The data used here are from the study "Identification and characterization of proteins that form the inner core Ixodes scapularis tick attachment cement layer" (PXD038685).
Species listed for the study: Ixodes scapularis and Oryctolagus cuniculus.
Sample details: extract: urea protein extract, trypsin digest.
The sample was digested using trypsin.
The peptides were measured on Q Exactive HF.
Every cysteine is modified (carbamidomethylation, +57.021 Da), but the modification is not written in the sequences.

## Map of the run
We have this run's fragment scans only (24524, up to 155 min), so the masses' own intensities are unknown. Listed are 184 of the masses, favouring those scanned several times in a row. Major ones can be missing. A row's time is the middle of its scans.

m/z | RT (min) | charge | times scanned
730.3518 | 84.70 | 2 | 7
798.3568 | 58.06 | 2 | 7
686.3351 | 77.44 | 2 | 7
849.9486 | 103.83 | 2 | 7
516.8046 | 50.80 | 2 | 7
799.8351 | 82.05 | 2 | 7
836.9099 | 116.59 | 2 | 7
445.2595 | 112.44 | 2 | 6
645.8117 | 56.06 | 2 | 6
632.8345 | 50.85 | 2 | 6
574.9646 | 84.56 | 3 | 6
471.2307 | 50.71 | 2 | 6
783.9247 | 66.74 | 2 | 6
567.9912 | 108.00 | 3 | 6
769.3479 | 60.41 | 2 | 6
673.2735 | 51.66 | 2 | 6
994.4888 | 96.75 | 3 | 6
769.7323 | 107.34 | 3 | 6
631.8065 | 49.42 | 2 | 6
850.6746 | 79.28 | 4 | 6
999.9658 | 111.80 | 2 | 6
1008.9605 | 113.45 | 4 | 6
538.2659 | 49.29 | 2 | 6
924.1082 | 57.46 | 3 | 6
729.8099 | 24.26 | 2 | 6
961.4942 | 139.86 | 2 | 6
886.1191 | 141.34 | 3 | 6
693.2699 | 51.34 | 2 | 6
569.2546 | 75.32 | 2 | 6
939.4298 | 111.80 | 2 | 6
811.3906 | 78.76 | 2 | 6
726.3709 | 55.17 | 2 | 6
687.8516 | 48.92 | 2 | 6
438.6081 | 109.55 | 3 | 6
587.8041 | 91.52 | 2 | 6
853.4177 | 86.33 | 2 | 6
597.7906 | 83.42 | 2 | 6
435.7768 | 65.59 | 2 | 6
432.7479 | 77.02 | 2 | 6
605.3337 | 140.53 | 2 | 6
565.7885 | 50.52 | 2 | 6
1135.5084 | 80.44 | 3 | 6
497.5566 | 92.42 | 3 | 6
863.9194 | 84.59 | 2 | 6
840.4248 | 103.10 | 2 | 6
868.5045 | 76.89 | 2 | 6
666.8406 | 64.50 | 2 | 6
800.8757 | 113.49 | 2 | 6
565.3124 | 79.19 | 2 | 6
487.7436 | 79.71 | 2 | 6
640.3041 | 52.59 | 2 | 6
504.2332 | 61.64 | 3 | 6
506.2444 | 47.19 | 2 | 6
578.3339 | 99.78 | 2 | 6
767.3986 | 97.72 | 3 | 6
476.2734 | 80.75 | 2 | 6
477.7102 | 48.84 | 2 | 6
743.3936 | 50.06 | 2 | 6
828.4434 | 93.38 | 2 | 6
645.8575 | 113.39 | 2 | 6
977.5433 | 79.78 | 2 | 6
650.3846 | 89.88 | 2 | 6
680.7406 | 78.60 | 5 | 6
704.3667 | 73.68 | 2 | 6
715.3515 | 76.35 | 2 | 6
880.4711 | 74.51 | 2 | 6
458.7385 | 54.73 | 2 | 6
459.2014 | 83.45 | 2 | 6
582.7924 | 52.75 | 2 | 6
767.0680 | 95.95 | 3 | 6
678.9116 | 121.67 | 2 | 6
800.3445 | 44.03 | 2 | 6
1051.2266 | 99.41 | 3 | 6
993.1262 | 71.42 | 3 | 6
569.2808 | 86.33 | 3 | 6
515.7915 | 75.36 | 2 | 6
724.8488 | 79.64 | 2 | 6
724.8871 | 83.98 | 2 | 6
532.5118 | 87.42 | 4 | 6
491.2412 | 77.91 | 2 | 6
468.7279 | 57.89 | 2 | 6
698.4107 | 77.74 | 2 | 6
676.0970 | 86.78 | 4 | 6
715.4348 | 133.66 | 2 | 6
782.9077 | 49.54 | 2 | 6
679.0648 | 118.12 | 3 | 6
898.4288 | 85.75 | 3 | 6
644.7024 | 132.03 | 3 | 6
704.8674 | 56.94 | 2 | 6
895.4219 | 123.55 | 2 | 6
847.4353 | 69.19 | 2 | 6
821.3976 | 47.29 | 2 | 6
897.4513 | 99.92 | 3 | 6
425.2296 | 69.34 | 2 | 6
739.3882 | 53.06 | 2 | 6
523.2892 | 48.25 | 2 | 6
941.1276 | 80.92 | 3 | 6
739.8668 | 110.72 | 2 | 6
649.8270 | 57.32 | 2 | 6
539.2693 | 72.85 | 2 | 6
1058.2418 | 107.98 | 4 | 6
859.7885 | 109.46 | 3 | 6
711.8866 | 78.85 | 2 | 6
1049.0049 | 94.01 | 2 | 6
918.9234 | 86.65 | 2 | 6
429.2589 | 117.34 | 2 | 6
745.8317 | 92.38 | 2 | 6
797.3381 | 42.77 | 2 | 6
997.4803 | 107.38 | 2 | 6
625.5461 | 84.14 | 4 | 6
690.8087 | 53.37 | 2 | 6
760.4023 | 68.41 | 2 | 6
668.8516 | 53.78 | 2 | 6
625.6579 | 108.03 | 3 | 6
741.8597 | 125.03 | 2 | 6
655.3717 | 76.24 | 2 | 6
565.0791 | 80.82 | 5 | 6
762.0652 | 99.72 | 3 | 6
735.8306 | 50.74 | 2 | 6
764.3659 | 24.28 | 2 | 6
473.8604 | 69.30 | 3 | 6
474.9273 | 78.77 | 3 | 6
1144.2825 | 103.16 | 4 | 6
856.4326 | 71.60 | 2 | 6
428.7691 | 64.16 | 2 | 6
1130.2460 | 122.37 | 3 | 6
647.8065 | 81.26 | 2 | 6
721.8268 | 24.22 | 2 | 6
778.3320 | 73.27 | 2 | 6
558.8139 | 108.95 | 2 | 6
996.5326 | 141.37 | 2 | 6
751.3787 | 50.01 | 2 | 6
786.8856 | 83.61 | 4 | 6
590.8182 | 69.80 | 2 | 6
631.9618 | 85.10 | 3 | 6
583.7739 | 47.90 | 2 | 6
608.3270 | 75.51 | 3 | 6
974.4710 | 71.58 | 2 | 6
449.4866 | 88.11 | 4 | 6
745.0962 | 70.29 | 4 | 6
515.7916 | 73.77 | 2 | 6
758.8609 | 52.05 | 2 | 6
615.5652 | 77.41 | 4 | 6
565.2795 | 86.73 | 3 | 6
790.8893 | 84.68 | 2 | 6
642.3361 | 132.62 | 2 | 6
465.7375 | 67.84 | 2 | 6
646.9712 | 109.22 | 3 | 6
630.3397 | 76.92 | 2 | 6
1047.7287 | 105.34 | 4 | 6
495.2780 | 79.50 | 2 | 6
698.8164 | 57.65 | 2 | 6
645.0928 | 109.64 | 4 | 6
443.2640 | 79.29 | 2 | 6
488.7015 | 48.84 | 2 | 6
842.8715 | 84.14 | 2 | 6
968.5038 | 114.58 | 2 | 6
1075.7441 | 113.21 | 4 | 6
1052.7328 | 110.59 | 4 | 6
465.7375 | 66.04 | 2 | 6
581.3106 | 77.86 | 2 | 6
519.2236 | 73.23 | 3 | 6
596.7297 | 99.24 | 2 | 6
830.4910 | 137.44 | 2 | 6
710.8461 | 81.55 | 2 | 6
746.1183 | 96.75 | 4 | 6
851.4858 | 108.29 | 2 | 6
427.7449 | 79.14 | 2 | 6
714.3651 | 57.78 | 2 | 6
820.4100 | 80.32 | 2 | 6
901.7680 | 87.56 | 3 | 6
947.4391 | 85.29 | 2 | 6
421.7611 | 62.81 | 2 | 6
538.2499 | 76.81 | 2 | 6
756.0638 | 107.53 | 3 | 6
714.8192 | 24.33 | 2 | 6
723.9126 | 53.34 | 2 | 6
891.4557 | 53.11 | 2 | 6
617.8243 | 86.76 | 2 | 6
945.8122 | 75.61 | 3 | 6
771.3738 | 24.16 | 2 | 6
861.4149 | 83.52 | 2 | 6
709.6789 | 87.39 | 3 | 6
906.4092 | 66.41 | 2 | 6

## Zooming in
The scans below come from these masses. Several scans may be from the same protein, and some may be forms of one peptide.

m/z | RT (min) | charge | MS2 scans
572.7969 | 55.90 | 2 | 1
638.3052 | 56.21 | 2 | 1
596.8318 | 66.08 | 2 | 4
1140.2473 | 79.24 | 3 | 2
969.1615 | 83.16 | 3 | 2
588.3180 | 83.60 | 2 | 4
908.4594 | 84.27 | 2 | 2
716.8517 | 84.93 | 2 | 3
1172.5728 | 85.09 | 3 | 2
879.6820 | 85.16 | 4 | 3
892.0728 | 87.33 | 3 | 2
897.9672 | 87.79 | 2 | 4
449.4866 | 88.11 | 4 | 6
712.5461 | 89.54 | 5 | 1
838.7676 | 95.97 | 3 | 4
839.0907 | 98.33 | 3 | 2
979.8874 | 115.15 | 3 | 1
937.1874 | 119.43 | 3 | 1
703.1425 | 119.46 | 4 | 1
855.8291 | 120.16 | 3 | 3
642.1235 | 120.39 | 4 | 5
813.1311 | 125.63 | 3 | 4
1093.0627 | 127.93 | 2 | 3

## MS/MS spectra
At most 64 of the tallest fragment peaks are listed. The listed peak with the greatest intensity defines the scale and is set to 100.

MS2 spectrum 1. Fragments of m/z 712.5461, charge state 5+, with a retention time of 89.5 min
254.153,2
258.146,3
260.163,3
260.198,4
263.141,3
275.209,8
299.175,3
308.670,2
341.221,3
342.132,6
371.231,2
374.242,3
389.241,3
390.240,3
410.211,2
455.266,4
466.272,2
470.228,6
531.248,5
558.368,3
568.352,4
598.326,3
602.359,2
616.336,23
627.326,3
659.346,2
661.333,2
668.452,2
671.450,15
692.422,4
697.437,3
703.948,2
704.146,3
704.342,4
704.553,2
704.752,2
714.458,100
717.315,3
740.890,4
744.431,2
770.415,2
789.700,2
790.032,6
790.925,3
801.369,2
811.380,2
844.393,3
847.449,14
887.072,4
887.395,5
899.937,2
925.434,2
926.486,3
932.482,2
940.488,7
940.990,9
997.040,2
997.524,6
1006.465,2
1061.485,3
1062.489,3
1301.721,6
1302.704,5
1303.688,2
Interpretation: TDKEQDEGFCK(carb)PSIVSHFFNYEIKPEDKK (confidence 25%); else TDK(carb)EQDEGFCKPSIVSHFFNYEIKPEDKK (confidence 5%); else none of these (confidence 70%)
The peaks do not settle the modification site.
From: a variant or close relative of Putative vitellogenin-2 (A0A4D5RG15), if the peptide is right
Matched peaks for the first candidate: 616.336 (y5), 940.990 (y15^2+), 275.209 (y2), 997.524 (y16^2+), 717.315 (b6), 598.326 (y5-H2O), 390.240 (y3), 308.670 (y5^2+), 932.482 (y15-NH3^2+), 770.415 (y12-H2O^2+), 744.431 (y6)

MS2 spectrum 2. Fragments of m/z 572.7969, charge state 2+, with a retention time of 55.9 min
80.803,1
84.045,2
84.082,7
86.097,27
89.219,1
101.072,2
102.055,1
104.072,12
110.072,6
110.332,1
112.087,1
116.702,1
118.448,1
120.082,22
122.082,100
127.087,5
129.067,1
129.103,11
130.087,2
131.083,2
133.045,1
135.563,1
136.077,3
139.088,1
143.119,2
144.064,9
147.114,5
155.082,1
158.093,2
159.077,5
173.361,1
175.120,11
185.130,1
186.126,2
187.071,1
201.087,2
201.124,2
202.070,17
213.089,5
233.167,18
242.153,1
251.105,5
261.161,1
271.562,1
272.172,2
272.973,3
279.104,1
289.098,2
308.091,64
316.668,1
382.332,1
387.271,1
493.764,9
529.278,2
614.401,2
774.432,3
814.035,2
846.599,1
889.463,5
Interpretation: ASPDCQVLVR (confidence 90%)
From: Laminin subunit beta-1 (A0A4D5RS45)
Matched peaks: 86.097 (imm L/I), 175.120 (y1), 493.764 (y8^2+), 159.077 (b2), 889.463 (y7), 774.432 (y6), 84.045 (imm Q-NH3), 101.072 (imm Q), 158.093 (y1-NH3), 614.401 (y5), 131.083 (a2), 133.045 (imm C(cam)), 112.087 (imm R-NH3), 387.271 (y3)

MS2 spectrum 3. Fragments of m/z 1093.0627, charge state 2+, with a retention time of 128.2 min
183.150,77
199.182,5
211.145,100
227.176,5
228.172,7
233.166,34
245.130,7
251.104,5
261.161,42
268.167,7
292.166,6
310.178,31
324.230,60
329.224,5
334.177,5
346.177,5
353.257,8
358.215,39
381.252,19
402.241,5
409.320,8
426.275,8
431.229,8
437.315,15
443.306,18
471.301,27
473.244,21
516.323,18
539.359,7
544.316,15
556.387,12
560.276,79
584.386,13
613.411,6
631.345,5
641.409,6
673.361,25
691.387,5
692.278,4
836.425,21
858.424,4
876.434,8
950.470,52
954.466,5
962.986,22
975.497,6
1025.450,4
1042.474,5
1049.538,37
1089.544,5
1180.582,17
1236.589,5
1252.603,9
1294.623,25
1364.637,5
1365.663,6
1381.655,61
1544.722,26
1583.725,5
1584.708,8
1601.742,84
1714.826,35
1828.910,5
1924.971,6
Interpretation: IFPLLGYSNMVNYISYYK (confidence 99%)
From: a variant or close relative of Putative vitellogenin-2 (A0A4D5RG15)
Matched peaks: 211.145 (int PL), 1601.742 (y13), 560.276 (y4), 183.150 (int PL-CO), 1381.655 (y11), 324.230 (int PLL), 950.470 (y7), 261.161 (b2), 358.215 (b3), 1049.538 (y8), 1714.826 (y14), 233.166 (a2), 310.178 (y2), 471.301 (b4), 1544.722 (y12), 673.361 (y5), 1294.623 (y10), 962.986 (y16^2+), 473.244 (y3), 836.425 (y6), 381.252 (int PLLG), 443.306 (a4), 1180.582 (y9), 544.316 (int PLLGY), 584.386 (b5), 556.387 (a5), 1584.708 (y13-NH3), 245.130 (int FP), 613.411 (a6), 1924.971 (y16), 292.166 (y2-H2O), 641.409 (b6), 227.176 (int LL), 954.466 (y16-NH3^2+), 334.177 (int LGY), 1583.725 (y13-H2O), 251.104 (int YS), 631.345 (int PLLGYS), 1364.637 (y11-NH3), 199.182 (int LL-CO)

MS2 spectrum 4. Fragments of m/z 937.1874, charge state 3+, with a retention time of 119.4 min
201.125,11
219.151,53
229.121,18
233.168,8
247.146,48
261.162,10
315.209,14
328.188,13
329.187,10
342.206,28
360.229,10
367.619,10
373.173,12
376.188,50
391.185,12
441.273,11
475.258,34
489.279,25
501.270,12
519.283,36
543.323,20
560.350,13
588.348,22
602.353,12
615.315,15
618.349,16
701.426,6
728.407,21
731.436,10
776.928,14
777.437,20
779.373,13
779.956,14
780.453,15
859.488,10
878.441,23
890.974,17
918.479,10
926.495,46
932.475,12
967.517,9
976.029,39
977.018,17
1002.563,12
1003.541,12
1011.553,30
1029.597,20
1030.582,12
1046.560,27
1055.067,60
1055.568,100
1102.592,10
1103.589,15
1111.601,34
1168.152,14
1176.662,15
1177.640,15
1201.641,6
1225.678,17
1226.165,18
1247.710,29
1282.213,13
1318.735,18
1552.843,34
Interpretation: VFLDLLSAVANNPHAAFGLQLVKEDK (confidence 99%)
From: a variant or close relative of Putative vitellogenin-2 (A0A4D5RG15)
Matched peaks: 1055.568 (y20^2+ M+1), 1055.067 (y20^2+), 219.151 (a2), 376.188 (int FLD), 247.146 (b2), 926.495 (y17^2+), 976.029 (b19^2+), 519.283 (y4), 1552.843 (y14), 475.258 (b4), 1111.601 (y21^2+), 1011.553 (y19^2+), 1247.710 (y11), 342.206 (int LDL), 1046.560 (y20-NH3^2+), 588.348 (b5), 728.407 (y13^2+), 1029.597 (b10), 1318.735 (y12), 229.121 (int LD), 1225.678 (y23^2+), 890.974 (b17^2+), 618.349 (y5), 1176.662 (y10), 1168.152 (y22^2+), 776.928 (y14^2+), 560.350 (a5), 1282.213 (y24^2+), 373.173 (y3-H2O), 501.270 (y4-H2O), 391.185 (y3), 1002.563 (y19-H2O^2+), 201.125 (int LS), 859.488 (b8), 360.229 (b3), 329.187 (int SAVA), 261.162 (int FL), 1102.592 (y21-H2O^2+), 731.436 (y6), 967.517 (b19-NH3^2+), 233.168 (int FL-CO), 701.426 (b6)

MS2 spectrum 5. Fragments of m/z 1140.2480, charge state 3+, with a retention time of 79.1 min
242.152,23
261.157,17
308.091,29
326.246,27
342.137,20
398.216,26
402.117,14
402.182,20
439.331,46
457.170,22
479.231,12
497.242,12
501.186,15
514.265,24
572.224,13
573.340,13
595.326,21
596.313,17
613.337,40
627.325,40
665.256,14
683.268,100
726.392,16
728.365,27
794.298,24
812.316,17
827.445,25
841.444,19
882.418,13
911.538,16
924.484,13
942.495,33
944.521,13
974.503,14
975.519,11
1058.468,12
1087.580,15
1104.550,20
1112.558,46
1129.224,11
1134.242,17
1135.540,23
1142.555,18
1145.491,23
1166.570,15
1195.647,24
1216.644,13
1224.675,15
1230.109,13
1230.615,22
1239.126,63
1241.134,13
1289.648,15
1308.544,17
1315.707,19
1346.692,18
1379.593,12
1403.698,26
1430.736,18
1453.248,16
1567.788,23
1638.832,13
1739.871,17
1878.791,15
Interpretation: VDGNKVDLTPGVPYSHTAHDVELFTVTQHNK (confidence 99%)
From: a variant or close relative of Putative vitellogenin-2 (A0A4D5RG15)
Matched peaks: 1239.126 (y22^2+), 1112.558 (y19^2+), 627.325 (y5), 613.337 (b6), 942.495 (b9), 728.365 (b7), 1403.698 (y25^2+), 398.216 (y3), 827.445 (y7), 1195.647 (b12), 514.265 (b5), 1567.788 (y13), 1230.615 (y22-NH3^2+), 595.326 (b6-H2O), 841.444 (b8), 1315.707 (y11), 1430.736 (y12), 1134.242 (prec-H2O^3+), 1739.871 (y15), 596.313 (b6-NH3), 261.157 (y2), 726.392 (y6), 1453.248 (y26^2+), 1166.570 (b22^2+), 1289.648 (y23^2+), 1087.580 (y9), 974.503 (y8), 1230.109 (y22-H2O^2+), 924.484 (b9-H2O), 1638.832 (y14), 1216.644 (y10), 497.242 (b5-NH3)

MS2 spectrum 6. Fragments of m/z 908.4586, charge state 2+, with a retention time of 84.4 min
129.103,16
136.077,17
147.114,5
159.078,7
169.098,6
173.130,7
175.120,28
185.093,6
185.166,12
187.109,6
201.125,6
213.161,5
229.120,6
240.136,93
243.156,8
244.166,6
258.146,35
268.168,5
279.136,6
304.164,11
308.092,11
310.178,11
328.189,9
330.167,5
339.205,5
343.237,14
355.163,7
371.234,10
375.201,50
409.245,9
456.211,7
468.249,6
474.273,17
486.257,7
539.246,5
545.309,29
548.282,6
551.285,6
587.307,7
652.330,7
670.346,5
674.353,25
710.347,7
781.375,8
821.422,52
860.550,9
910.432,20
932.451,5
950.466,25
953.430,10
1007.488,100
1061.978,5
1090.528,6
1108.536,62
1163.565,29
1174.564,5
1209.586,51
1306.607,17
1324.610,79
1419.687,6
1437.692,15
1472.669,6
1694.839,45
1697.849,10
Interpretation: unknown

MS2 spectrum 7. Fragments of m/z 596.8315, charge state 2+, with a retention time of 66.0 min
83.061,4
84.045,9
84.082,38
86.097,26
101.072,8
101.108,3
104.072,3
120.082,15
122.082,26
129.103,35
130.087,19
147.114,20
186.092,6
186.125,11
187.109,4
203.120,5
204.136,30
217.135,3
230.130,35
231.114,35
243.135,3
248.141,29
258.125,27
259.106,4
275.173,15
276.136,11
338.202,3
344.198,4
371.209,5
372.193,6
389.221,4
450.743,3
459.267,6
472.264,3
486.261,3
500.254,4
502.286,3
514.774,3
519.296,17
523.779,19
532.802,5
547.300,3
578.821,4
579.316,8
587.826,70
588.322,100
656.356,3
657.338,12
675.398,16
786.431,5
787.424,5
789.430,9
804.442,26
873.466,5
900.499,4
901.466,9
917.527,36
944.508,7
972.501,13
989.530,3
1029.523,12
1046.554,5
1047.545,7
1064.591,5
Interpretation: QFIERPFAGK (confidence 99%)
From: a variant or close relative of Putative vitellogenin-2 (A0A4D5RG15)
Matched peaks: 588.322 (prec-NH3^2+), 587.826 (prec-H2O^2+), 84.082 (imm K-NH3), 917.527 (y8), 129.103 (y1-H2O), 204.136 (y2), 248.141 (a2), 258.125 (b2-H2O), 86.097 (imm L/I), 804.442 (y7), 147.114 (y1), 523.779 (b9^2+), 130.087 (y1-NH3), 519.296 (y5), 675.398 (y6), 275.173 (y3), 120.082 (imm F), 972.501 (b8-NH3), 1029.523 (b9-NH3), 657.338 (b5-NH3), 276.136 (b2), 186.125 (y2-H2O), 901.466 (b7-NH3), 84.045 (imm E-H2O), 101.072 (a1), 372.193 (b3-NH3), 459.267 (y8^2+), 1064.591 (y9), 371.209 (b3-H2O), 1046.554 (b9), 532.802 (y9^2+), 786.431 (y7-H2O), 389.221 (b3), 900.499 (y8-NH3), 500.254 (b4-H2O), 187.109 (y2-NH3), 243.135 (int IE), 486.261 (b8-H2O^2+), 338.202 (y6^2+), 989.530 (b8), 450.743 (b7-H2O^2+), 656.356 (b5-H2O), 514.774 (b9-H2O^2+), 101.108 (imm K)

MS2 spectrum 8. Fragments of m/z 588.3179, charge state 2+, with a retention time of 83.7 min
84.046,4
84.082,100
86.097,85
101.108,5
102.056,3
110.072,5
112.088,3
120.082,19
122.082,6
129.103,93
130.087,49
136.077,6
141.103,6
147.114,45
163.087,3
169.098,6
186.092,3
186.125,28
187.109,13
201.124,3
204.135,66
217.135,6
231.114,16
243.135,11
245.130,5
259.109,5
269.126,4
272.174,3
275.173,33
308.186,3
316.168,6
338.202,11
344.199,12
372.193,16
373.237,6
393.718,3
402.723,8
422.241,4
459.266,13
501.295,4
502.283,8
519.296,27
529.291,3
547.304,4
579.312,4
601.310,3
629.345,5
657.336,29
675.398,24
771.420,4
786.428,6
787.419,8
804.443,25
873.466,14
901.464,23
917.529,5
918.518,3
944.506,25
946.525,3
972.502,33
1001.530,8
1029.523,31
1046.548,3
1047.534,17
Against scan 7, the neutral mass is about 17.03 Da lighter. Shared peaks include that scan's y2, y3, y5, y6, y6^2+, y7, y8 and y8^2+. Shifted by that mass: scan 7's b2 to 259.109, b3 to 372.193, b8 to 972.502, b9 to 1029.523.
Interpretation: (pyro)-QFIERPFAGK (confidence 99%)
From: a variant or close relative of Putative vitellogenin-2 (A0A4D5RG15)
Matched peaks: 84.082 (imm K-NH3), 129.103 (y1-H2O), 86.097 (imm L/I), 204.135 (y2), 130.087 (y1-NH3), 147.114 (y1), 275.173 (y3), 972.502 (b8), 1029.523 (b9), 657.336 (b5), 186.125 (y2-H2O), 519.296 (y5), 944.506 (a8), 804.443 (y7), 675.398 (y6), 901.464 (b7), 120.082 (imm F), 231.114 (a2), 372.193 (b3), 873.466 (a7), 459.266 (y8^2+), 187.109 (y2-NH3), 344.199 (a3), 338.202 (y6^2+), 243.135 (int IE), 787.419 (y7-NH3), 1001.530 (a9), 402.723 (y7^2+), 786.428 (y7-H2O), 316.168 (int PFA), 217.135 (int PF-CO), 245.130 (int PF), 629.345 (a5), 101.108 (imm K), 259.109 (b2), 917.529 (y8), 422.241 (y4), 579.312 (prec-H2O^2+), 84.046 (a1), 393.718 (y7-H2O^2+), 102.056 (imm E), 112.088 (imm R-NH3)

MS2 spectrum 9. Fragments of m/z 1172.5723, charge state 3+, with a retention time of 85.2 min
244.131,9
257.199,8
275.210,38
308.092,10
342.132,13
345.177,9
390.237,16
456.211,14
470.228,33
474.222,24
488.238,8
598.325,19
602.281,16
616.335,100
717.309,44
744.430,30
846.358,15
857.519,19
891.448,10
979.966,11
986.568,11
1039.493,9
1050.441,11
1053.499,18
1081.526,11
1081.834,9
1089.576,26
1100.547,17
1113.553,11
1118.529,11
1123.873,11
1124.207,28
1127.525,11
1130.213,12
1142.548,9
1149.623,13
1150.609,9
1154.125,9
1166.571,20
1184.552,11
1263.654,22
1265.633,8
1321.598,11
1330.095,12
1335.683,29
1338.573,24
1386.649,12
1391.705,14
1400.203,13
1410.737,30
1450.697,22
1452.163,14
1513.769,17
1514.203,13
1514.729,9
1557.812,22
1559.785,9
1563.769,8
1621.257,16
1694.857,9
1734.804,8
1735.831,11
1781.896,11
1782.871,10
Interpretation: TDKEQDEGFCKPSIVSHFFNYEIKPEDKK (confidence 99%)
From: a variant or close relative of Putative vitellogenin-2 (A0A4D5RG15)
Matched peaks: 616.335 (y5), 717.309 (b6), 275.210 (y2), 470.228 (int KPED), 744.430 (y6), 1410.737 (y11), 1335.683 (y22^2+), 1089.576 (y18^2+), 474.222 (b4), 1338.573 (b11), 1450.697 (b24^2+), 1263.654 (y10), 1557.812 (y12), 1166.571 (prec-H2O^3+), 598.325 (y5-H2O), 857.519 (y7), 1053.499 (b18^2+), 1100.547 (y27^3+), 1621.257 (b27^2+), 602.281 (b5), 390.237 (y3), 846.358 (b7), 456.211 (b4-H2O), 1391.705 (y23-NH3^2+), 342.132 (int PED), 1149.623 (y9), 1400.203 (y23^2+), 1386.649 (b23^2+), 1330.095 (b22^2+), 1781.896 (y14), 1118.529 (b19-NH3^2+), 1050.441 (b9), 1321.598 (b22-NH3^2+), 986.568 (y8), 979.966 (b17^2+), 891.448 (y14^2+), 244.131 (int DK), 345.177 (b3), 1694.857 (y13), 257.199 (y2-H2O), 1563.769 (b26^2+), 1734.804 (b15)

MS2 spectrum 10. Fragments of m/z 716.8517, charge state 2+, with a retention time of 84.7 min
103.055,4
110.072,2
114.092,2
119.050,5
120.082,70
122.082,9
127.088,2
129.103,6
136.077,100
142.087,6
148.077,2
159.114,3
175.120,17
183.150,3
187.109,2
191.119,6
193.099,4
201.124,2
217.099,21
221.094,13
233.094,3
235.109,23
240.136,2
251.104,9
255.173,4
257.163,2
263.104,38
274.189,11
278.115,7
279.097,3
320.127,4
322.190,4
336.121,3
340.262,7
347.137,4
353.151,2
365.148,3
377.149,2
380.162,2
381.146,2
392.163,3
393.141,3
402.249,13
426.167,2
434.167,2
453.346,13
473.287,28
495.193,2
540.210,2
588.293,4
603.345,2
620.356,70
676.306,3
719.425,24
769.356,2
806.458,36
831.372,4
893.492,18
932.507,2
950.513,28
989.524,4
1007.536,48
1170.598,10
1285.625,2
Interpretation: FDYGGSSVFAQVR (confidence 99%)
From: a variant or close relative of Putative vitellogenin-2 (A0A4D5RG15)
Matched peaks: 136.077 (imm Y), 120.082 (imm F), 620.356 (y5), 1007.536 (y10), 263.104 (b2), 806.458 (y7), 950.513 (y9), 473.287 (y4), 719.425 (y6), 235.109 (a2), 893.492 (y8), 175.120 (y1), 221.094 (int YG), 402.249 (y3), 274.189 (y2), 1170.598 (y11), 251.104 (int DY-CO), 278.115 (int YGG), 989.524 (y10-H2O), 193.099 (int YG-CO), 279.097 (int DY), 336.121 (int DYG), 365.148 (int YGGS), 159.114 (int SV-CO), 393.141 (int DYGG), 1285.625 (y12), 932.507 (y9-H2O), 426.167 (b3), 187.109 (int SV), 257.163 (y2-NH3), 540.210 (b5)

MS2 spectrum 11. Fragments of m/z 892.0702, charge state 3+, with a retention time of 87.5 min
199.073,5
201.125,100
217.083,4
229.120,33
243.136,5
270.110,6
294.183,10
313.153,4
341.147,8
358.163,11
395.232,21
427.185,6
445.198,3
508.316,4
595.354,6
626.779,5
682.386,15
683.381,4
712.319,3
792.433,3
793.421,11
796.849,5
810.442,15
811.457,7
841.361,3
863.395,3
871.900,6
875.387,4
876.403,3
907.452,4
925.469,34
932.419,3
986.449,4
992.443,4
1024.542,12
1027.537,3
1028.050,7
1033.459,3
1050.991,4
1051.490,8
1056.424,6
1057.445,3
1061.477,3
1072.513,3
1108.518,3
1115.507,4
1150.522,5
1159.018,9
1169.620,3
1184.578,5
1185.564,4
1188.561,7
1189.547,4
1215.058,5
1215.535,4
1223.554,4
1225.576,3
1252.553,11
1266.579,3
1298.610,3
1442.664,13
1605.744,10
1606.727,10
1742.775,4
Interpretation: DMESQLN(deam)LHYGSNCVDQSSITFK (confidence 80%); else DMESQ(deam)LNLHYGSNCVDQSSITFK (confidence 5%); else none of these (confidence 15%)
The peaks do not settle the modification site.
From: a variant or close relative of Putative vitellogenin-2 (A0A4D5RG15)
Matched peaks for the first candidate: 925.469 (y8), 395.232 (y3), 682.386 (y6), 810.442 (y7), 1442.664 (y13), 1024.542 (y9), 793.421 (y7-NH3), 1605.744 (y14), 294.183 (y2), 595.354 (y5), 871.900 (y15^2+), 1184.578 (y10), 875.387 (b15^2+), 1742.775 (y15), 508.316 (y4), 907.452 (y8-H2O), 1298.610 (y11), 863.395 (y15-NH3^2+), 792.433 (y7-H2O), 932.419 (b8)

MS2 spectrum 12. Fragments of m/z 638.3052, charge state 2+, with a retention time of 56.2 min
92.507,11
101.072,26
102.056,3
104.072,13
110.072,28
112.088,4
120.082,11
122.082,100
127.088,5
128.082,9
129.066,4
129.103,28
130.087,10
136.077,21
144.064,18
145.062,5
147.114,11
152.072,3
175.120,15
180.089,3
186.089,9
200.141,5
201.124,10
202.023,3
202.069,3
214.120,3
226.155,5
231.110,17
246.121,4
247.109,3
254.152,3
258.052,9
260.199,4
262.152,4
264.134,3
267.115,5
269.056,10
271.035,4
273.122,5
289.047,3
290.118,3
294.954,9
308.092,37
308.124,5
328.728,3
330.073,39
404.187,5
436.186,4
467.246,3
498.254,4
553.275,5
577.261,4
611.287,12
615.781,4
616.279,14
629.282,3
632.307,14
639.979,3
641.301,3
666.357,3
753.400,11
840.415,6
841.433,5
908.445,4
Interpretation: SGQYSSLYQSR (confidence 90%)
From: Laminin subunit beta-1 (A0A4D5RS45)
Matched peaks: 101.072 (imm Q), 136.077 (imm Y), 175.120 (y1), 753.400 (y6), 840.415 (y7), 553.275 (y4), 273.122 (b3), 145.062 (b2), 436.186 (b4), 262.152 (y2), 112.088 (imm R-NH3), 666.357 (y5)

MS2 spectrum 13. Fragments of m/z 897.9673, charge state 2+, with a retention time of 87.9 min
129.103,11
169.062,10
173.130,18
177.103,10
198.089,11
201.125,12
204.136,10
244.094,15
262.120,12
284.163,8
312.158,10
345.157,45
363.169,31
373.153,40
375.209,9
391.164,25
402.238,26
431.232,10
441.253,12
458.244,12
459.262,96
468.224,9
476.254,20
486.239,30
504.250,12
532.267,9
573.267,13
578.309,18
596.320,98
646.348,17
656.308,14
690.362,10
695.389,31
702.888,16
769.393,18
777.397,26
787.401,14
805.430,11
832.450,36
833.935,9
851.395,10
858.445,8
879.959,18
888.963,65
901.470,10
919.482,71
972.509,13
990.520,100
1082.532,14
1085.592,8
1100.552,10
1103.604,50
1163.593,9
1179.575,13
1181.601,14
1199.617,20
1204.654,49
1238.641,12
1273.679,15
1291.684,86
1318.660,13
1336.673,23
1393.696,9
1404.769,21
Interpretation: EGGFLSTLASHVHGPTGK (confidence 99%)
From: a variant or close relative of Putative vitellogenin-2 (A0A4D5RG15)
Matched peaks: 990.520 (y10), 596.320 (y6), 459.262 (y5), 1291.684 (y13), 919.482 (y9), 888.963 (prec-H2O^2+), 1103.604 (y11), 1204.654 (y12), 373.153 (b4-H2O), 832.450 (y8), 363.169 (a4), 695.389 (y7), 486.239 (b5-H2O), 402.238 (y4), 391.164 (b4), 1336.673 (b13), 1404.769 (y14), 476.254 (a5), 1199.617 (b12), 578.309 (y6-H2O), 173.130 (int LS-CO), 646.348 (y13^2+), 702.888 (y14^2+), 244.094 (b3), 1273.679 (y13-H2O), 1181.601 (b12-H2O), 1082.532 (b11-H2O), 787.401 (b8-H2O), 972.509 (y10-H2O), 1318.660 (b13-H2O), 573.267 (b6-H2O), 504.250 (b5), 201.125 (int LS), 441.253 (y5-H2O), 262.120 (int GGF), 129.103 (y1-H2O), 901.470 (y9-H2O), 169.062 (b2-H2O), 204.136 (y2), 1100.552 (b11), 1393.696 (b14), 858.445 (b9-H2O), 1085.592 (y11-H2O)

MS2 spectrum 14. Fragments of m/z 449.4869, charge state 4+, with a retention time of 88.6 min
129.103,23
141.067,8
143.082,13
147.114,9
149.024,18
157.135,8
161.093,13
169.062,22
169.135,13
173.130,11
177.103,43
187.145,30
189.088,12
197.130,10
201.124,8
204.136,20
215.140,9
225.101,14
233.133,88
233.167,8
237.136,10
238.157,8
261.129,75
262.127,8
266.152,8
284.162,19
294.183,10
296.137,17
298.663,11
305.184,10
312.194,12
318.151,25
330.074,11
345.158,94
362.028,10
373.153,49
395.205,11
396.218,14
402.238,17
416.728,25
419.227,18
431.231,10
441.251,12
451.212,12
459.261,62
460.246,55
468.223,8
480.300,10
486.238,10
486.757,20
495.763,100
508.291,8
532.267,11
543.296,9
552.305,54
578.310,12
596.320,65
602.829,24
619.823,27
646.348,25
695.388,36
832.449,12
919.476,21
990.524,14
Same neutral mass as scan 13, at another charge. The peaks in common include that scan's y4, y5, y6, y7, y8, y9, y10 and y13^2+.
Interpretation: EGGFLSTLASHVHGPTGK (confidence 99%)
From: a variant or close relative of Putative vitellogenin-2 (A0A4D5RG15)
Matched peaks: 495.763 (y10^2+), 596.320 (y6), 459.261 (y5), 460.246 (y9^2+), 552.305 (y11^2+), 373.153 (b4-H2O), 695.388 (y7), 187.145 (int TL-CO), 646.348 (y13^2+), 416.728 (y8^2+), 602.829 (y12^2+), 129.103 (y1-H2O), 169.062 (b2-H2O), 919.476 (y9), 486.757 (y10-H2O^2+), 204.136 (y2), 296.137 (int ASH), 402.238 (y4), 990.524 (y10), 225.101 (int SH), 161.093 (int ST-CO), 189.088 (int ST), 578.310 (y6-H2O), 441.251 (y5-H2O), 832.449 (y8), 298.663 (y6^2+), 173.130 (int LS-CO), 395.205 (int ASHV), 486.238 (b5-H2O), 305.184 (y3), 431.231 (y13^3+), 237.136 (int HV), 197.130 (int TL-H2O), 147.114 (y1), 543.296 (y11-H2O^2+), 215.140 (int TL), 201.124 (int LS)

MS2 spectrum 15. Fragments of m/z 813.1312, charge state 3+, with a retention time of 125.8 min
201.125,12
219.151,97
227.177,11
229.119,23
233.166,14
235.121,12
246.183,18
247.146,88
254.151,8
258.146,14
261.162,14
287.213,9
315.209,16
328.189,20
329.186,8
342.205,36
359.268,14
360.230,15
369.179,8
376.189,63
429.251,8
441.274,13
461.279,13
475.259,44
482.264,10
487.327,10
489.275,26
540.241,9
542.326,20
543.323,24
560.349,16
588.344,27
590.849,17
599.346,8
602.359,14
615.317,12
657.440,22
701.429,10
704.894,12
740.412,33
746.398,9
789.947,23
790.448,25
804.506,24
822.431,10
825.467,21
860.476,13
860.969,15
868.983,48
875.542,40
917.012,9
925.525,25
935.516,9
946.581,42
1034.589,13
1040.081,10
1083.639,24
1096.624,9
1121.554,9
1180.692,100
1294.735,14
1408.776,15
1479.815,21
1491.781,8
Compared with scan 4, the neutral mass is about 372.17 Da lighter. Recurring here: scan 4's b2, b3, b4, b5 and b6. Moved by the same mass: scan 4's y5 to 246.183 (y2 here), y6 to 359.268 (y3 here), y10 to 804.506 (y7 here), y11 to 875.542 (y8 here), y12 to 946.581 (y9 here).
Interpretation: VFLDLLSAVANNPHAAFGLQLVK (confidence 99%)
From: a variant or close relative of Putative vitellogenin-2 (A0A4D5RG15)
Matched peaks: 1180.692 (y11), 219.151 (a2), 247.146 (b2), 376.189 (int FLD), 868.983 (y17^2+), 475.259 (b4), 946.581 (y9), 875.542 (y8), 342.205 (int LDL), 740.412 (y14^2+), 588.344 (b5), 489.275 (int FLDL), 790.448 (y15^2+ M+1), 925.525 (y18^2+), 804.506 (y7), 1083.639 (y10), 229.119 (int LD), 789.947 (y15^2+), 657.440 (y6), 1479.815 (y14), 825.467 (y16^2+), 542.326 (y10^2+), 246.183 (y2), 590.849 (y11^2+), 560.349 (a5), 360.230 (b3), 1408.776 (y13), 1294.735 (y12), 359.268 (y3), 258.146 (int SAV), 261.162 (int FL), 233.166 (int FL-CO), 860.476 (y17-NH3^2+), 201.125 (int LS), 704.894 (y13^2+), 235.121 (int PH), 227.177 (int LL), 701.429 (b6), 487.327 (y4), 917.012 (y18-NH3^2+), 329.186 (int SAVA)

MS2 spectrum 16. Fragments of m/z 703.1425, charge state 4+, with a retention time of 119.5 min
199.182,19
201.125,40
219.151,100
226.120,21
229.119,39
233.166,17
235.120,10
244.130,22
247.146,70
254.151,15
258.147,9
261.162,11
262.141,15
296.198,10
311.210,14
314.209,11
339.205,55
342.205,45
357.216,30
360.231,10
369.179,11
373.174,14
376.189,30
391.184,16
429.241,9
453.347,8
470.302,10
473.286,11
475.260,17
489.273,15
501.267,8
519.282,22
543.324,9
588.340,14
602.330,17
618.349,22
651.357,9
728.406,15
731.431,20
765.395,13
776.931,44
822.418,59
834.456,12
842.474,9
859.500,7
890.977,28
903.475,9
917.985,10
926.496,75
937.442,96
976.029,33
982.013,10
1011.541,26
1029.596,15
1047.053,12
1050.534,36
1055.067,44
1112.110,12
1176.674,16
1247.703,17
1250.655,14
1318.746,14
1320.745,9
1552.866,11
The same neutral mass as scan 4, at another charge and at about the same time. Shared peaks include scan 4's y11, y12, y13^2+, y14, y14^2+, y17^2+, y19^2+ and y20^2+.
Interpretation: VFLDLLSAVANNPHAAFGLQLVKEDK (confidence 99%)
From: a variant or close relative of Putative vitellogenin-2 (A0A4D5RG15)
Matched peaks: 219.151 (a2), 926.496 (y17^2+), 247.146 (b2), 342.205 (int LDL), 1055.067 (y20^2+), 776.931 (y14^2+), 201.125 (int LS), 229.119 (int LD), 976.029 (b19^2+), 357.216 (y6-H2O^2+), 376.189 (int FLD), 890.977 (b17^2+), 1011.541 (y19^2+), 618.349 (y5), 244.130 (y2-H2O), 519.282 (y4), 731.431 (y6), 475.260 (b4), 1247.703 (y11), 233.166 (int FL-CO), 1176.674 (y10), 391.184 (y3), 262.141 (y2), 728.406 (y13^2+), 1029.596 (b10), 489.273 (int FLDL), 588.340 (b5), 1318.746 (y12), 373.174 (y3-H2O), 314.209 (int LLS), 1552.866 (y14), 261.162 (int FL), 360.231 (b3), 296.198 (int LLS-H2O), 917.985 (y17-NH3^2+), 235.120 (int PH), 470.302 (int LVKE), 842.474 (y7-NH3), 651.357 (y12-NH3^2+), 258.147 (int KE), 501.267 (y4-H2O), 859.500 (b8)

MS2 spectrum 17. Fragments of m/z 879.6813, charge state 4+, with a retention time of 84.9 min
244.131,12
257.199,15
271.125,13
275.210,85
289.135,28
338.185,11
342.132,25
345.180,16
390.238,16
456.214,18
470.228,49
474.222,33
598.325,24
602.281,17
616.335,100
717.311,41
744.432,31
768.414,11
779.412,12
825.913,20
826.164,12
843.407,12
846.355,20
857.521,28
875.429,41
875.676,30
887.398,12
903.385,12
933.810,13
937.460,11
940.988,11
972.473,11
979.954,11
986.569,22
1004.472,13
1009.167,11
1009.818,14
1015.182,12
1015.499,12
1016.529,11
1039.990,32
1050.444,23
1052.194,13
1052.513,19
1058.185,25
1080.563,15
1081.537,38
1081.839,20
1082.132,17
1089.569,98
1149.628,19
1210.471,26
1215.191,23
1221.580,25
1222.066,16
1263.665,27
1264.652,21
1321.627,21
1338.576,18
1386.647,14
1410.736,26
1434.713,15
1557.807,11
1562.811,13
The same neutral mass as scan 9, in a different charge state and at about the same time. The peaks in common include scan 9's y6, y7, y8, y9, y10, y11, y12 and y18^2+.
Interpretation: TDKEQDEGFCKPSIVSHFFNYEIKPEDKK (confidence 99%)
From: a variant or close relative of Putative vitellogenin-2 (A0A4D5RG15)
Matched peaks: 616.335 (y5), 1089.569 (y18^2+), 275.210 (y2), 470.228 (int KPED), 717.311 (b6), 875.429 (prec-NH3^4+), 474.222 (b4), 744.432 (y6), 875.676 (prec-NH3^4+ M+1), 289.135 (int CK), 857.521 (y7), 1263.665 (y10), 1210.471 (b10), 1410.736 (y11), 342.132 (int PED), 598.325 (y5-H2O), 1050.444 (b9), 986.569 (y8), 846.355 (b7), 1149.628 (y9), 456.214 (b4-H2O), 1338.576 (b11), 602.281 (b5), 390.238 (y3), 345.180 (b3), 257.199 (y2-H2O), 1080.563 (y18-H2O^2+), 1386.647 (b23^2+), 933.810 (y23^3+), 244.131 (int DK), 903.385 (b8), 779.412 (y12^2+), 1557.807 (y12), 940.988 (y15^2+), 979.954 (b17^2+)

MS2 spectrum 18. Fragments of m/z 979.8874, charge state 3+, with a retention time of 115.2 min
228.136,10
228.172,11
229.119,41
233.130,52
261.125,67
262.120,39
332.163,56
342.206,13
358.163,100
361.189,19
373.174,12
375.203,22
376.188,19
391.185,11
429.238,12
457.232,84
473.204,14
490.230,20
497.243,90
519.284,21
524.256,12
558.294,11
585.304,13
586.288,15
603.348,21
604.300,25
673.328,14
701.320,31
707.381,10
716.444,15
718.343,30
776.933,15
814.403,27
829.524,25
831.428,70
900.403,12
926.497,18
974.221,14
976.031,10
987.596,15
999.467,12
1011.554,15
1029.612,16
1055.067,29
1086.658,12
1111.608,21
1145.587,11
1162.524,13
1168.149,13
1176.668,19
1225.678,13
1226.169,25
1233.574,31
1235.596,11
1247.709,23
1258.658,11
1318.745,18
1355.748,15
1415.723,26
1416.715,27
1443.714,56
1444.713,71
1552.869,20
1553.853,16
Compared with scan 16, the neutral mass is about 128.10 Da heavier. Recurring here: scan 16's y10, y11, y12, y14, y14^2+, y17^2+, y19^2+ and y20^2+. Shifted by that mass: that scan's b5 to 716.444 (b6 here), b8 to 987.596 (b9 here).
Interpretation: KVFLDLLSAVANNPHAAFGLQLVKEDK (confidence 99%)
From: a variant or close relative of Putative vitellogenin-2 (A0A4D5RG15)
Matched peaks: 1055.067 (y20^2+), 829.524 (b7), 1247.709 (y11), 519.284 (y4), 1111.608 (y21^2+), 1552.869 (y14), 376.188 (int FLD), 1176.668 (y10), 1318.745 (y12), 926.497 (y17^2+), 716.444 (b6), 1355.748 (y25^2+), 987.596 (b9), 776.933 (y14^2+), 1011.554 (y19^2+), 342.206 (int LDL), 1168.149 (y22^2+), 373.174 (y3-H2O), 429.238 (int DLLS), 1086.658 (b10), 391.185 (y3), 228.172 (b2), 976.031 (y18^2+)

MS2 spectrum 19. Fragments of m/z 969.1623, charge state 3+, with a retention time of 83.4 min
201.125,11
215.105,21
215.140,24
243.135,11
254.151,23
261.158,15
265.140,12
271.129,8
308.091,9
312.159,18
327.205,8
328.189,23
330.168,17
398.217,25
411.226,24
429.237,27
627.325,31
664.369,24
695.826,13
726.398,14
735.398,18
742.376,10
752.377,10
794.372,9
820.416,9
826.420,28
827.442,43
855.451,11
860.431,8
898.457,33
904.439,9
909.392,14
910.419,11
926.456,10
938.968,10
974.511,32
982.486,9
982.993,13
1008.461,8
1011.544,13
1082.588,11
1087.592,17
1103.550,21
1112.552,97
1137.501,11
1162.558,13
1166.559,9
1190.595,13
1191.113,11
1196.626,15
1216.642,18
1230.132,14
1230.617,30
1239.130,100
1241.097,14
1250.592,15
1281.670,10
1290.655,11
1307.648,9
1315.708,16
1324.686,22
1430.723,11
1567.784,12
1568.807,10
Compared with scan 5, the neutral mass is about 513.26 Da lighter. Recurring here: scan 5's y8, y9, y10, y11, y12, y13, y19^2+ and y22^2+. Moved by the same mass: scan 5's b7 to 215.105 (b2 here), b8 to 328.189 (b3 here), b9 to 429.237 (b4 here).
Interpretation: VDLTPGVPYSHTAHDVELFTVTQHNK (confidence 99%)
From: a variant or close relative of Putative vitellogenin-2 (A0A4D5RG15)
Matched peaks: 1239.130 (y22^2+), 1112.552 (y19^2+), 827.442 (y7), 974.511 (y8), 627.325 (y5), 1230.617 (y22-NH3^2+), 429.237 (b4), 398.217 (y3), 664.369 (b7-H2O), 411.226 (b4-H2O), 215.140 (int LT), 328.189 (b3), 254.151 (int PGV), 1103.550 (y19-H2O^2+), 215.105 (b2), 1216.642 (y10), 312.159 (int DLT-H2O), 1087.592 (y9), 330.168 (int DLT), 1315.708 (y11), 261.158 (y2), 726.398 (y6), 1230.132 (y22-H2O^2+), 1190.595 (b22^2+), 982.993 (y17^2+ M+1), 1567.784 (y13), 1430.723 (y12), 201.125 (int TV), 243.135 (int EL), 938.968 (y16^2+), 982.486 (y17^2+)

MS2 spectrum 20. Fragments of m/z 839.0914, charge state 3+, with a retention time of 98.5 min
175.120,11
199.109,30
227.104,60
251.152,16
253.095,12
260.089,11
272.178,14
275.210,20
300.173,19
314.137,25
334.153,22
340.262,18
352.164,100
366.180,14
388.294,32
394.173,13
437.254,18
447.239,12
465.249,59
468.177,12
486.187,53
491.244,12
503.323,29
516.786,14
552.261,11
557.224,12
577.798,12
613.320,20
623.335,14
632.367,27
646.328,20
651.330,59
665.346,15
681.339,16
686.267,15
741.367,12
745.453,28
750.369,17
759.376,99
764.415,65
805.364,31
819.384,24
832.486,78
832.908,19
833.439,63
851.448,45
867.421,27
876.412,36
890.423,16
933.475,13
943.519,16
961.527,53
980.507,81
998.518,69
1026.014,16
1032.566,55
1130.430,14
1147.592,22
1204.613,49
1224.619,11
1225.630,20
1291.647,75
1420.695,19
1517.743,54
Interpretation: RPVWVN(deam)CQLALSTLAGQEGCVR (confidence 35%); else none of these (confidence 65%)
From: a variant or close relative of Putative vitellogenin-2 (A0A4D5RG15), if the peptide is right
Matched peaks: 876.412 (y8), 805.364 (y7), 613.320 (b10^2+), 1225.630 (b10), 681.339 (y13^2+), 394.173 (y7-H2O^2+), 491.244 (y4), 577.798 (b9^2+), 175.120 (y1)

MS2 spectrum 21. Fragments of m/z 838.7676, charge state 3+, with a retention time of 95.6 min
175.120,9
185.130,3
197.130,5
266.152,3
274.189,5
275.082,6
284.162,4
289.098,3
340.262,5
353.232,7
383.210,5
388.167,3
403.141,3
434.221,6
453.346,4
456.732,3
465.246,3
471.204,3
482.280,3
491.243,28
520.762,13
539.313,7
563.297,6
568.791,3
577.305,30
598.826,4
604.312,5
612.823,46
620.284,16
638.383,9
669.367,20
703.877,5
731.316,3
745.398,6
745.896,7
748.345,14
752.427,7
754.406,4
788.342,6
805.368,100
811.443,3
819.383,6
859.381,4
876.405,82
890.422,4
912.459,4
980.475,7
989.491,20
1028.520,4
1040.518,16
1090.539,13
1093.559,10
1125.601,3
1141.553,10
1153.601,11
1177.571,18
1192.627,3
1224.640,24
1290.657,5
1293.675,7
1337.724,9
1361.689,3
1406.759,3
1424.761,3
Interpretation: RPVWVNCQLALSTLAGQEGCVR (confidence 99%)
From: a variant or close relative of Putative vitellogenin-2 (A0A4D5RG15)
Matched peaks: 805.368 (y7), 876.405 (y8), 612.823 (b10^2+), 577.305 (b9^2+), 491.243 (y4), 1224.640 (b10), 989.491 (y9), 669.367 (b11^2+), 1177.571 (y11), 620.284 (y5), 1040.518 (b8), 748.345 (y6), 1090.539 (y10), 520.762 (b8^2+), 1153.601 (b9), 1337.724 (b11), 638.383 (b5), 175.120 (y1), 752.427 (b6), 353.232 (b3), 539.313 (b4), 275.082 (int NC), 788.342 (y7-NH3), 434.221 (y3), 1290.657 (y12), 604.312 (b10-NH3^2+), 703.877 (b12-H2O^2+), 383.210 (int PVW), 197.130 (int PV), 274.189 (y2), 754.406 (b13-H2O^2+), 859.381 (y8-NH3), 912.459 (b7), 1125.601 (a9), 289.098 (int CQ), 403.141 (int NCQ), 811.443 (b14-NH3^2+), 1361.689 (y13), 568.791 (b9-NH3^2+), 482.280 (int PVWV), 731.316 (y6-NH3), 456.732 (b7^2+), 1424.761 (b12), 185.130 (int LA)

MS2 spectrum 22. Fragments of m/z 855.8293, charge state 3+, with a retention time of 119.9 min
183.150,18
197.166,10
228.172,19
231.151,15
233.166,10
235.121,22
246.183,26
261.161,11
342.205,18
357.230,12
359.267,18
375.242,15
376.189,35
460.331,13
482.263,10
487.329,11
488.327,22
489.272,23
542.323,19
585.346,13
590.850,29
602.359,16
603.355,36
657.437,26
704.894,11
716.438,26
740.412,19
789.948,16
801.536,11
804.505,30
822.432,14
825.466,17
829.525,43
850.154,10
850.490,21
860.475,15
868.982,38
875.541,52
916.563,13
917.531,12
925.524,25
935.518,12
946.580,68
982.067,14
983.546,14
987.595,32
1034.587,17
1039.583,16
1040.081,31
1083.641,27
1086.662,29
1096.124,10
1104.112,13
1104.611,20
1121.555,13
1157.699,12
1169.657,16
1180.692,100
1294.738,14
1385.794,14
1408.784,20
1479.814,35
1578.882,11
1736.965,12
Compared with scan 15, the neutral mass is about 128.09 Da heavier. Recurring here: scan 15's y13, y13^2+, y14, y14^2+, y15^2+, y16^2+, y17^2+ and y18^2+. Shifted by that mass: scan 15's b2 to 375.242 (b3 here), b3 to 488.327 (b4 here), b4 to 603.355 (b5 here), b5 to 716.438 (b6 here), b6 to 829.525 (b7 here).
Interpretation: KVFLDLLSAVANNPHAAFGLQLVK (confidence 99%)
From: a variant or close relative of Putative vitellogenin-2 (A0A4D5RG15)
Matched peaks: 1180.692 (y11), 946.580 (y9), 875.541 (y8), 829.525 (b7), 868.982 (y17^2+), 603.355 (b5), 1479.814 (y14), 376.189 (int FLD), 987.595 (b9), 1040.081 (b20^2+), 804.505 (y7), 590.850 (y11^2+), 1086.662 (b10), 1083.641 (y10), 657.437 (y6), 716.438 (b6), 246.183 (y2), 925.524 (y18^2+), 489.272 (int FLDL), 235.121 (int PH), 488.327 (b4), 850.490 (prec-NH3^3+ M+1), 1104.611 (b21^2+ M+1), 1408.784 (y13), 740.412 (y14^2+), 228.172 (b2), 542.323 (y10^2+), 359.267 (y3), 342.205 (int LDL), 825.466 (y16^2+), 1039.583 (y20^2+), 1169.657 (y22^2+), 789.948 (y15^2+), 860.475 (y17-NH3^2+), 375.242 (b3), 1294.738 (y12), 982.067 (y19^2+), 983.546 (b19^2+), 1385.794 (b13), 916.563 (b8), 460.331 (a4), 1104.112 (b21^2+), 585.346 (b5-H2O), 357.230 (b3-H2O), 1157.699 (b11), 1736.965 (y17), 487.329 (y4), 704.894 (y13^2+), 261.161 (int FL), 1578.882 (y15), 850.154 (prec-NH3^3+), 233.166 (int FL-CO), 1096.124 (y21^2+)

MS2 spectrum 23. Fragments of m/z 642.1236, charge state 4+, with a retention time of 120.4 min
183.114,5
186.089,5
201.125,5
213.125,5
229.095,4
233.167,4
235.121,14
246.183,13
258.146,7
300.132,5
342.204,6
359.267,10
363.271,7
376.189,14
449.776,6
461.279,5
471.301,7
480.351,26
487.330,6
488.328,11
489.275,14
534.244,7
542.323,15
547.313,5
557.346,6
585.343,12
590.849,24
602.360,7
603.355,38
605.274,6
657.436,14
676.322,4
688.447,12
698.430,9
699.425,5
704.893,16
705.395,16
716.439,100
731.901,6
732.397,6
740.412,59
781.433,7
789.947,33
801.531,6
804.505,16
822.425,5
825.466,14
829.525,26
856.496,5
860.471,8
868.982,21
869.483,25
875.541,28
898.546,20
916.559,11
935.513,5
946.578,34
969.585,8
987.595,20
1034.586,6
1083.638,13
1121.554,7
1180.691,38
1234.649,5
The same neutral mass as scan 22, at another charge and at about the same time. Shared peaks include that scan's y10^2+, y11, y11^2+, y13^2+, y14^2+, y15^2+, y16^2+ and y17^2+.
Interpretation: KVFLDLLSAVANNPHAAFGLQLVK (confidence 99%)
From: a variant or close relative of Putative vitellogenin-2 (A0A4D5RG15)
Matched peaks: 716.439 (b6), 740.412 (y14^2+), 1180.691 (y11), 603.355 (b5), 946.578 (y9), 789.947 (y15^2+), 875.541 (y8), 829.525 (b7), 869.483 (y17^2+ M+1), 590.849 (y11^2+), 868.982 (y17^2+), 987.595 (b9), 898.546 (b8-H2O), 705.395 (y13^2+ M+1), 704.893 (y13^2+), 804.505 (y7), 542.323 (y10^2+), 376.189 (int FLD), 825.466 (y16^2+), 657.436 (y6), 235.121 (int PH), 489.275 (int FLDL), 246.183 (y2), 1083.638 (y10), 688.447 (a6), 585.343 (b5-H2O), 488.328 (b4), 916.559 (b8), 359.267 (y3), 698.430 (b6-H2O), 969.585 (b9-H2O), 860.471 (y17-NH3^2+), 258.146 (int SAV), 471.301 (b4-NH3), 781.433 (y15-NH3^2+), 449.776 (b8-H2O^2+), 732.397 (y14-NH3^2+ M+1), 487.330 (y4), 731.901 (y14-NH3^2+), 342.204 (int LDL), 801.531 (a7), 300.132 (int ANN), 201.125 (int LS), 183.114 (int LS-H2O), 186.089 (int AN), 229.095 (int NN)

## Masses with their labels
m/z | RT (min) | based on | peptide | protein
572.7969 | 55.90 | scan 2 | ASPDCQVLVR | Laminin subunit beta-1 (A0A4D5RS45)
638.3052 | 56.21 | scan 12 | SGQYSSLYQSR | Laminin subunit beta-1 (A0A4D5RS45)
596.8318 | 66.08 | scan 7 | QFIERPFAGK | a variant or close relative of Putative vitellogenin-2 (A0A4D5RG15)
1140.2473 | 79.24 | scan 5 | VDGNKVDLTPGVPYSHTAHDVELFTVTQHNK | a variant or close relative of Putative vitellogenin-2 (A0A4D5RG15)
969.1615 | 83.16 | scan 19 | VDLTPGVPYSHTAHDVELFTVTQHNK | a variant or close relative of Putative vitellogenin-2 (A0A4D5RG15)
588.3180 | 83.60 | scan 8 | (pyro)-QFIERPFAGK | a variant or close relative of Putative vitellogenin-2 (A0A4D5RG15)
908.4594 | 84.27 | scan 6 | unassigned | -
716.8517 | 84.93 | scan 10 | FDYGGSSVFAQVR | a variant or close relative of Putative vitellogenin-2 (A0A4D5RG15)
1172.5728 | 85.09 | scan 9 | TDKEQDEGFCKPSIVSHFFNYEIKPEDKK | a variant or close relative of Putative vitellogenin-2 (A0A4D5RG15)
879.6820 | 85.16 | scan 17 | TDKEQDEGFCKPSIVSHFFNYEIKPEDKK | a variant or close relative of Putative vitellogenin-2 (A0A4D5RG15)
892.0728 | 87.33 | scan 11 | DMESQLN(deam)LHYGSNCVDQSSITFK (site uncertain) | a variant or close relative of Putative vitellogenin-2 (A0A4D5RG15)
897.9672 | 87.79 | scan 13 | EGGFLSTLASHVHGPTGK | a variant or close relative of Putative vitellogenin-2 (A0A4D5RG15)
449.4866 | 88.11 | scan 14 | EGGFLSTLASHVHGPTGK | a variant or close relative of Putative vitellogenin-2 (A0A4D5RG15)
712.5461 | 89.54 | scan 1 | TDKEQDEGFCK(carb)PSIVSHFFNYEIKPEDKK (only a guess) | a variant or close relative of Putative vitellogenin-2 (A0A4D5RG15), if the peptide is right
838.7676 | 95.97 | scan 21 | RPVWVNCQLALSTLAGQEGCVR | a variant or close relative of Putative vitellogenin-2 (A0A4D5RG15)
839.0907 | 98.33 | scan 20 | RPVWVN(deam)CQLALSTLAGQEGCVR (only a guess) | a variant or close relative of Putative vitellogenin-2 (A0A4D5RG15), if the peptide is right
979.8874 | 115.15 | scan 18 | KVFLDLLSAVANNPHAAFGLQLVKEDK | a variant or close relative of Putative vitellogenin-2 (A0A4D5RG15)
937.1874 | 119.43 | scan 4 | VFLDLLSAVANNPHAAFGLQLVKEDK | a variant or close relative of Putative vitellogenin-2 (A0A4D5RG15)
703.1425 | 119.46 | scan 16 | VFLDLLSAVANNPHAAFGLQLVKEDK | a variant or close relative of Putative vitellogenin-2 (A0A4D5RG15)
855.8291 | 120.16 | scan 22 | KVFLDLLSAVANNPHAAFGLQLVK | a variant or close relative of Putative vitellogenin-2 (A0A4D5RG15)
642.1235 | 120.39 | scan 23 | KVFLDLLSAVANNPHAAFGLQLVK | a variant or close relative of Putative vitellogenin-2 (A0A4D5RG15)
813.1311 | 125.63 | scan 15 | VFLDLLSAVANNPHAAFGLQLVK | a variant or close relative of Putative vitellogenin-2 (A0A4D5RG15)
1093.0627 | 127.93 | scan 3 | IFPLLGYSNMVNYISYYK | a variant or close relative of Putative vitellogenin-2 (A0A4D5RG15)

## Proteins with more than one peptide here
- Scans 2 and 12: 2 peptides of Laminin subunit beta-1 (A0A4D5RS45). These scans cover residues 37-47 and 590-599 of its 1797 residues.
- Scans 3, 4, 5, 7, 8, 9, 10, 11, 13, 14, 15, 16, 17, 18, 19, 21, 22 and 23: 13 peptides of Putative vitellogenin-2 (A0A4D5RG15) or of its close relatives. Scans 1 and 20 may belong here too.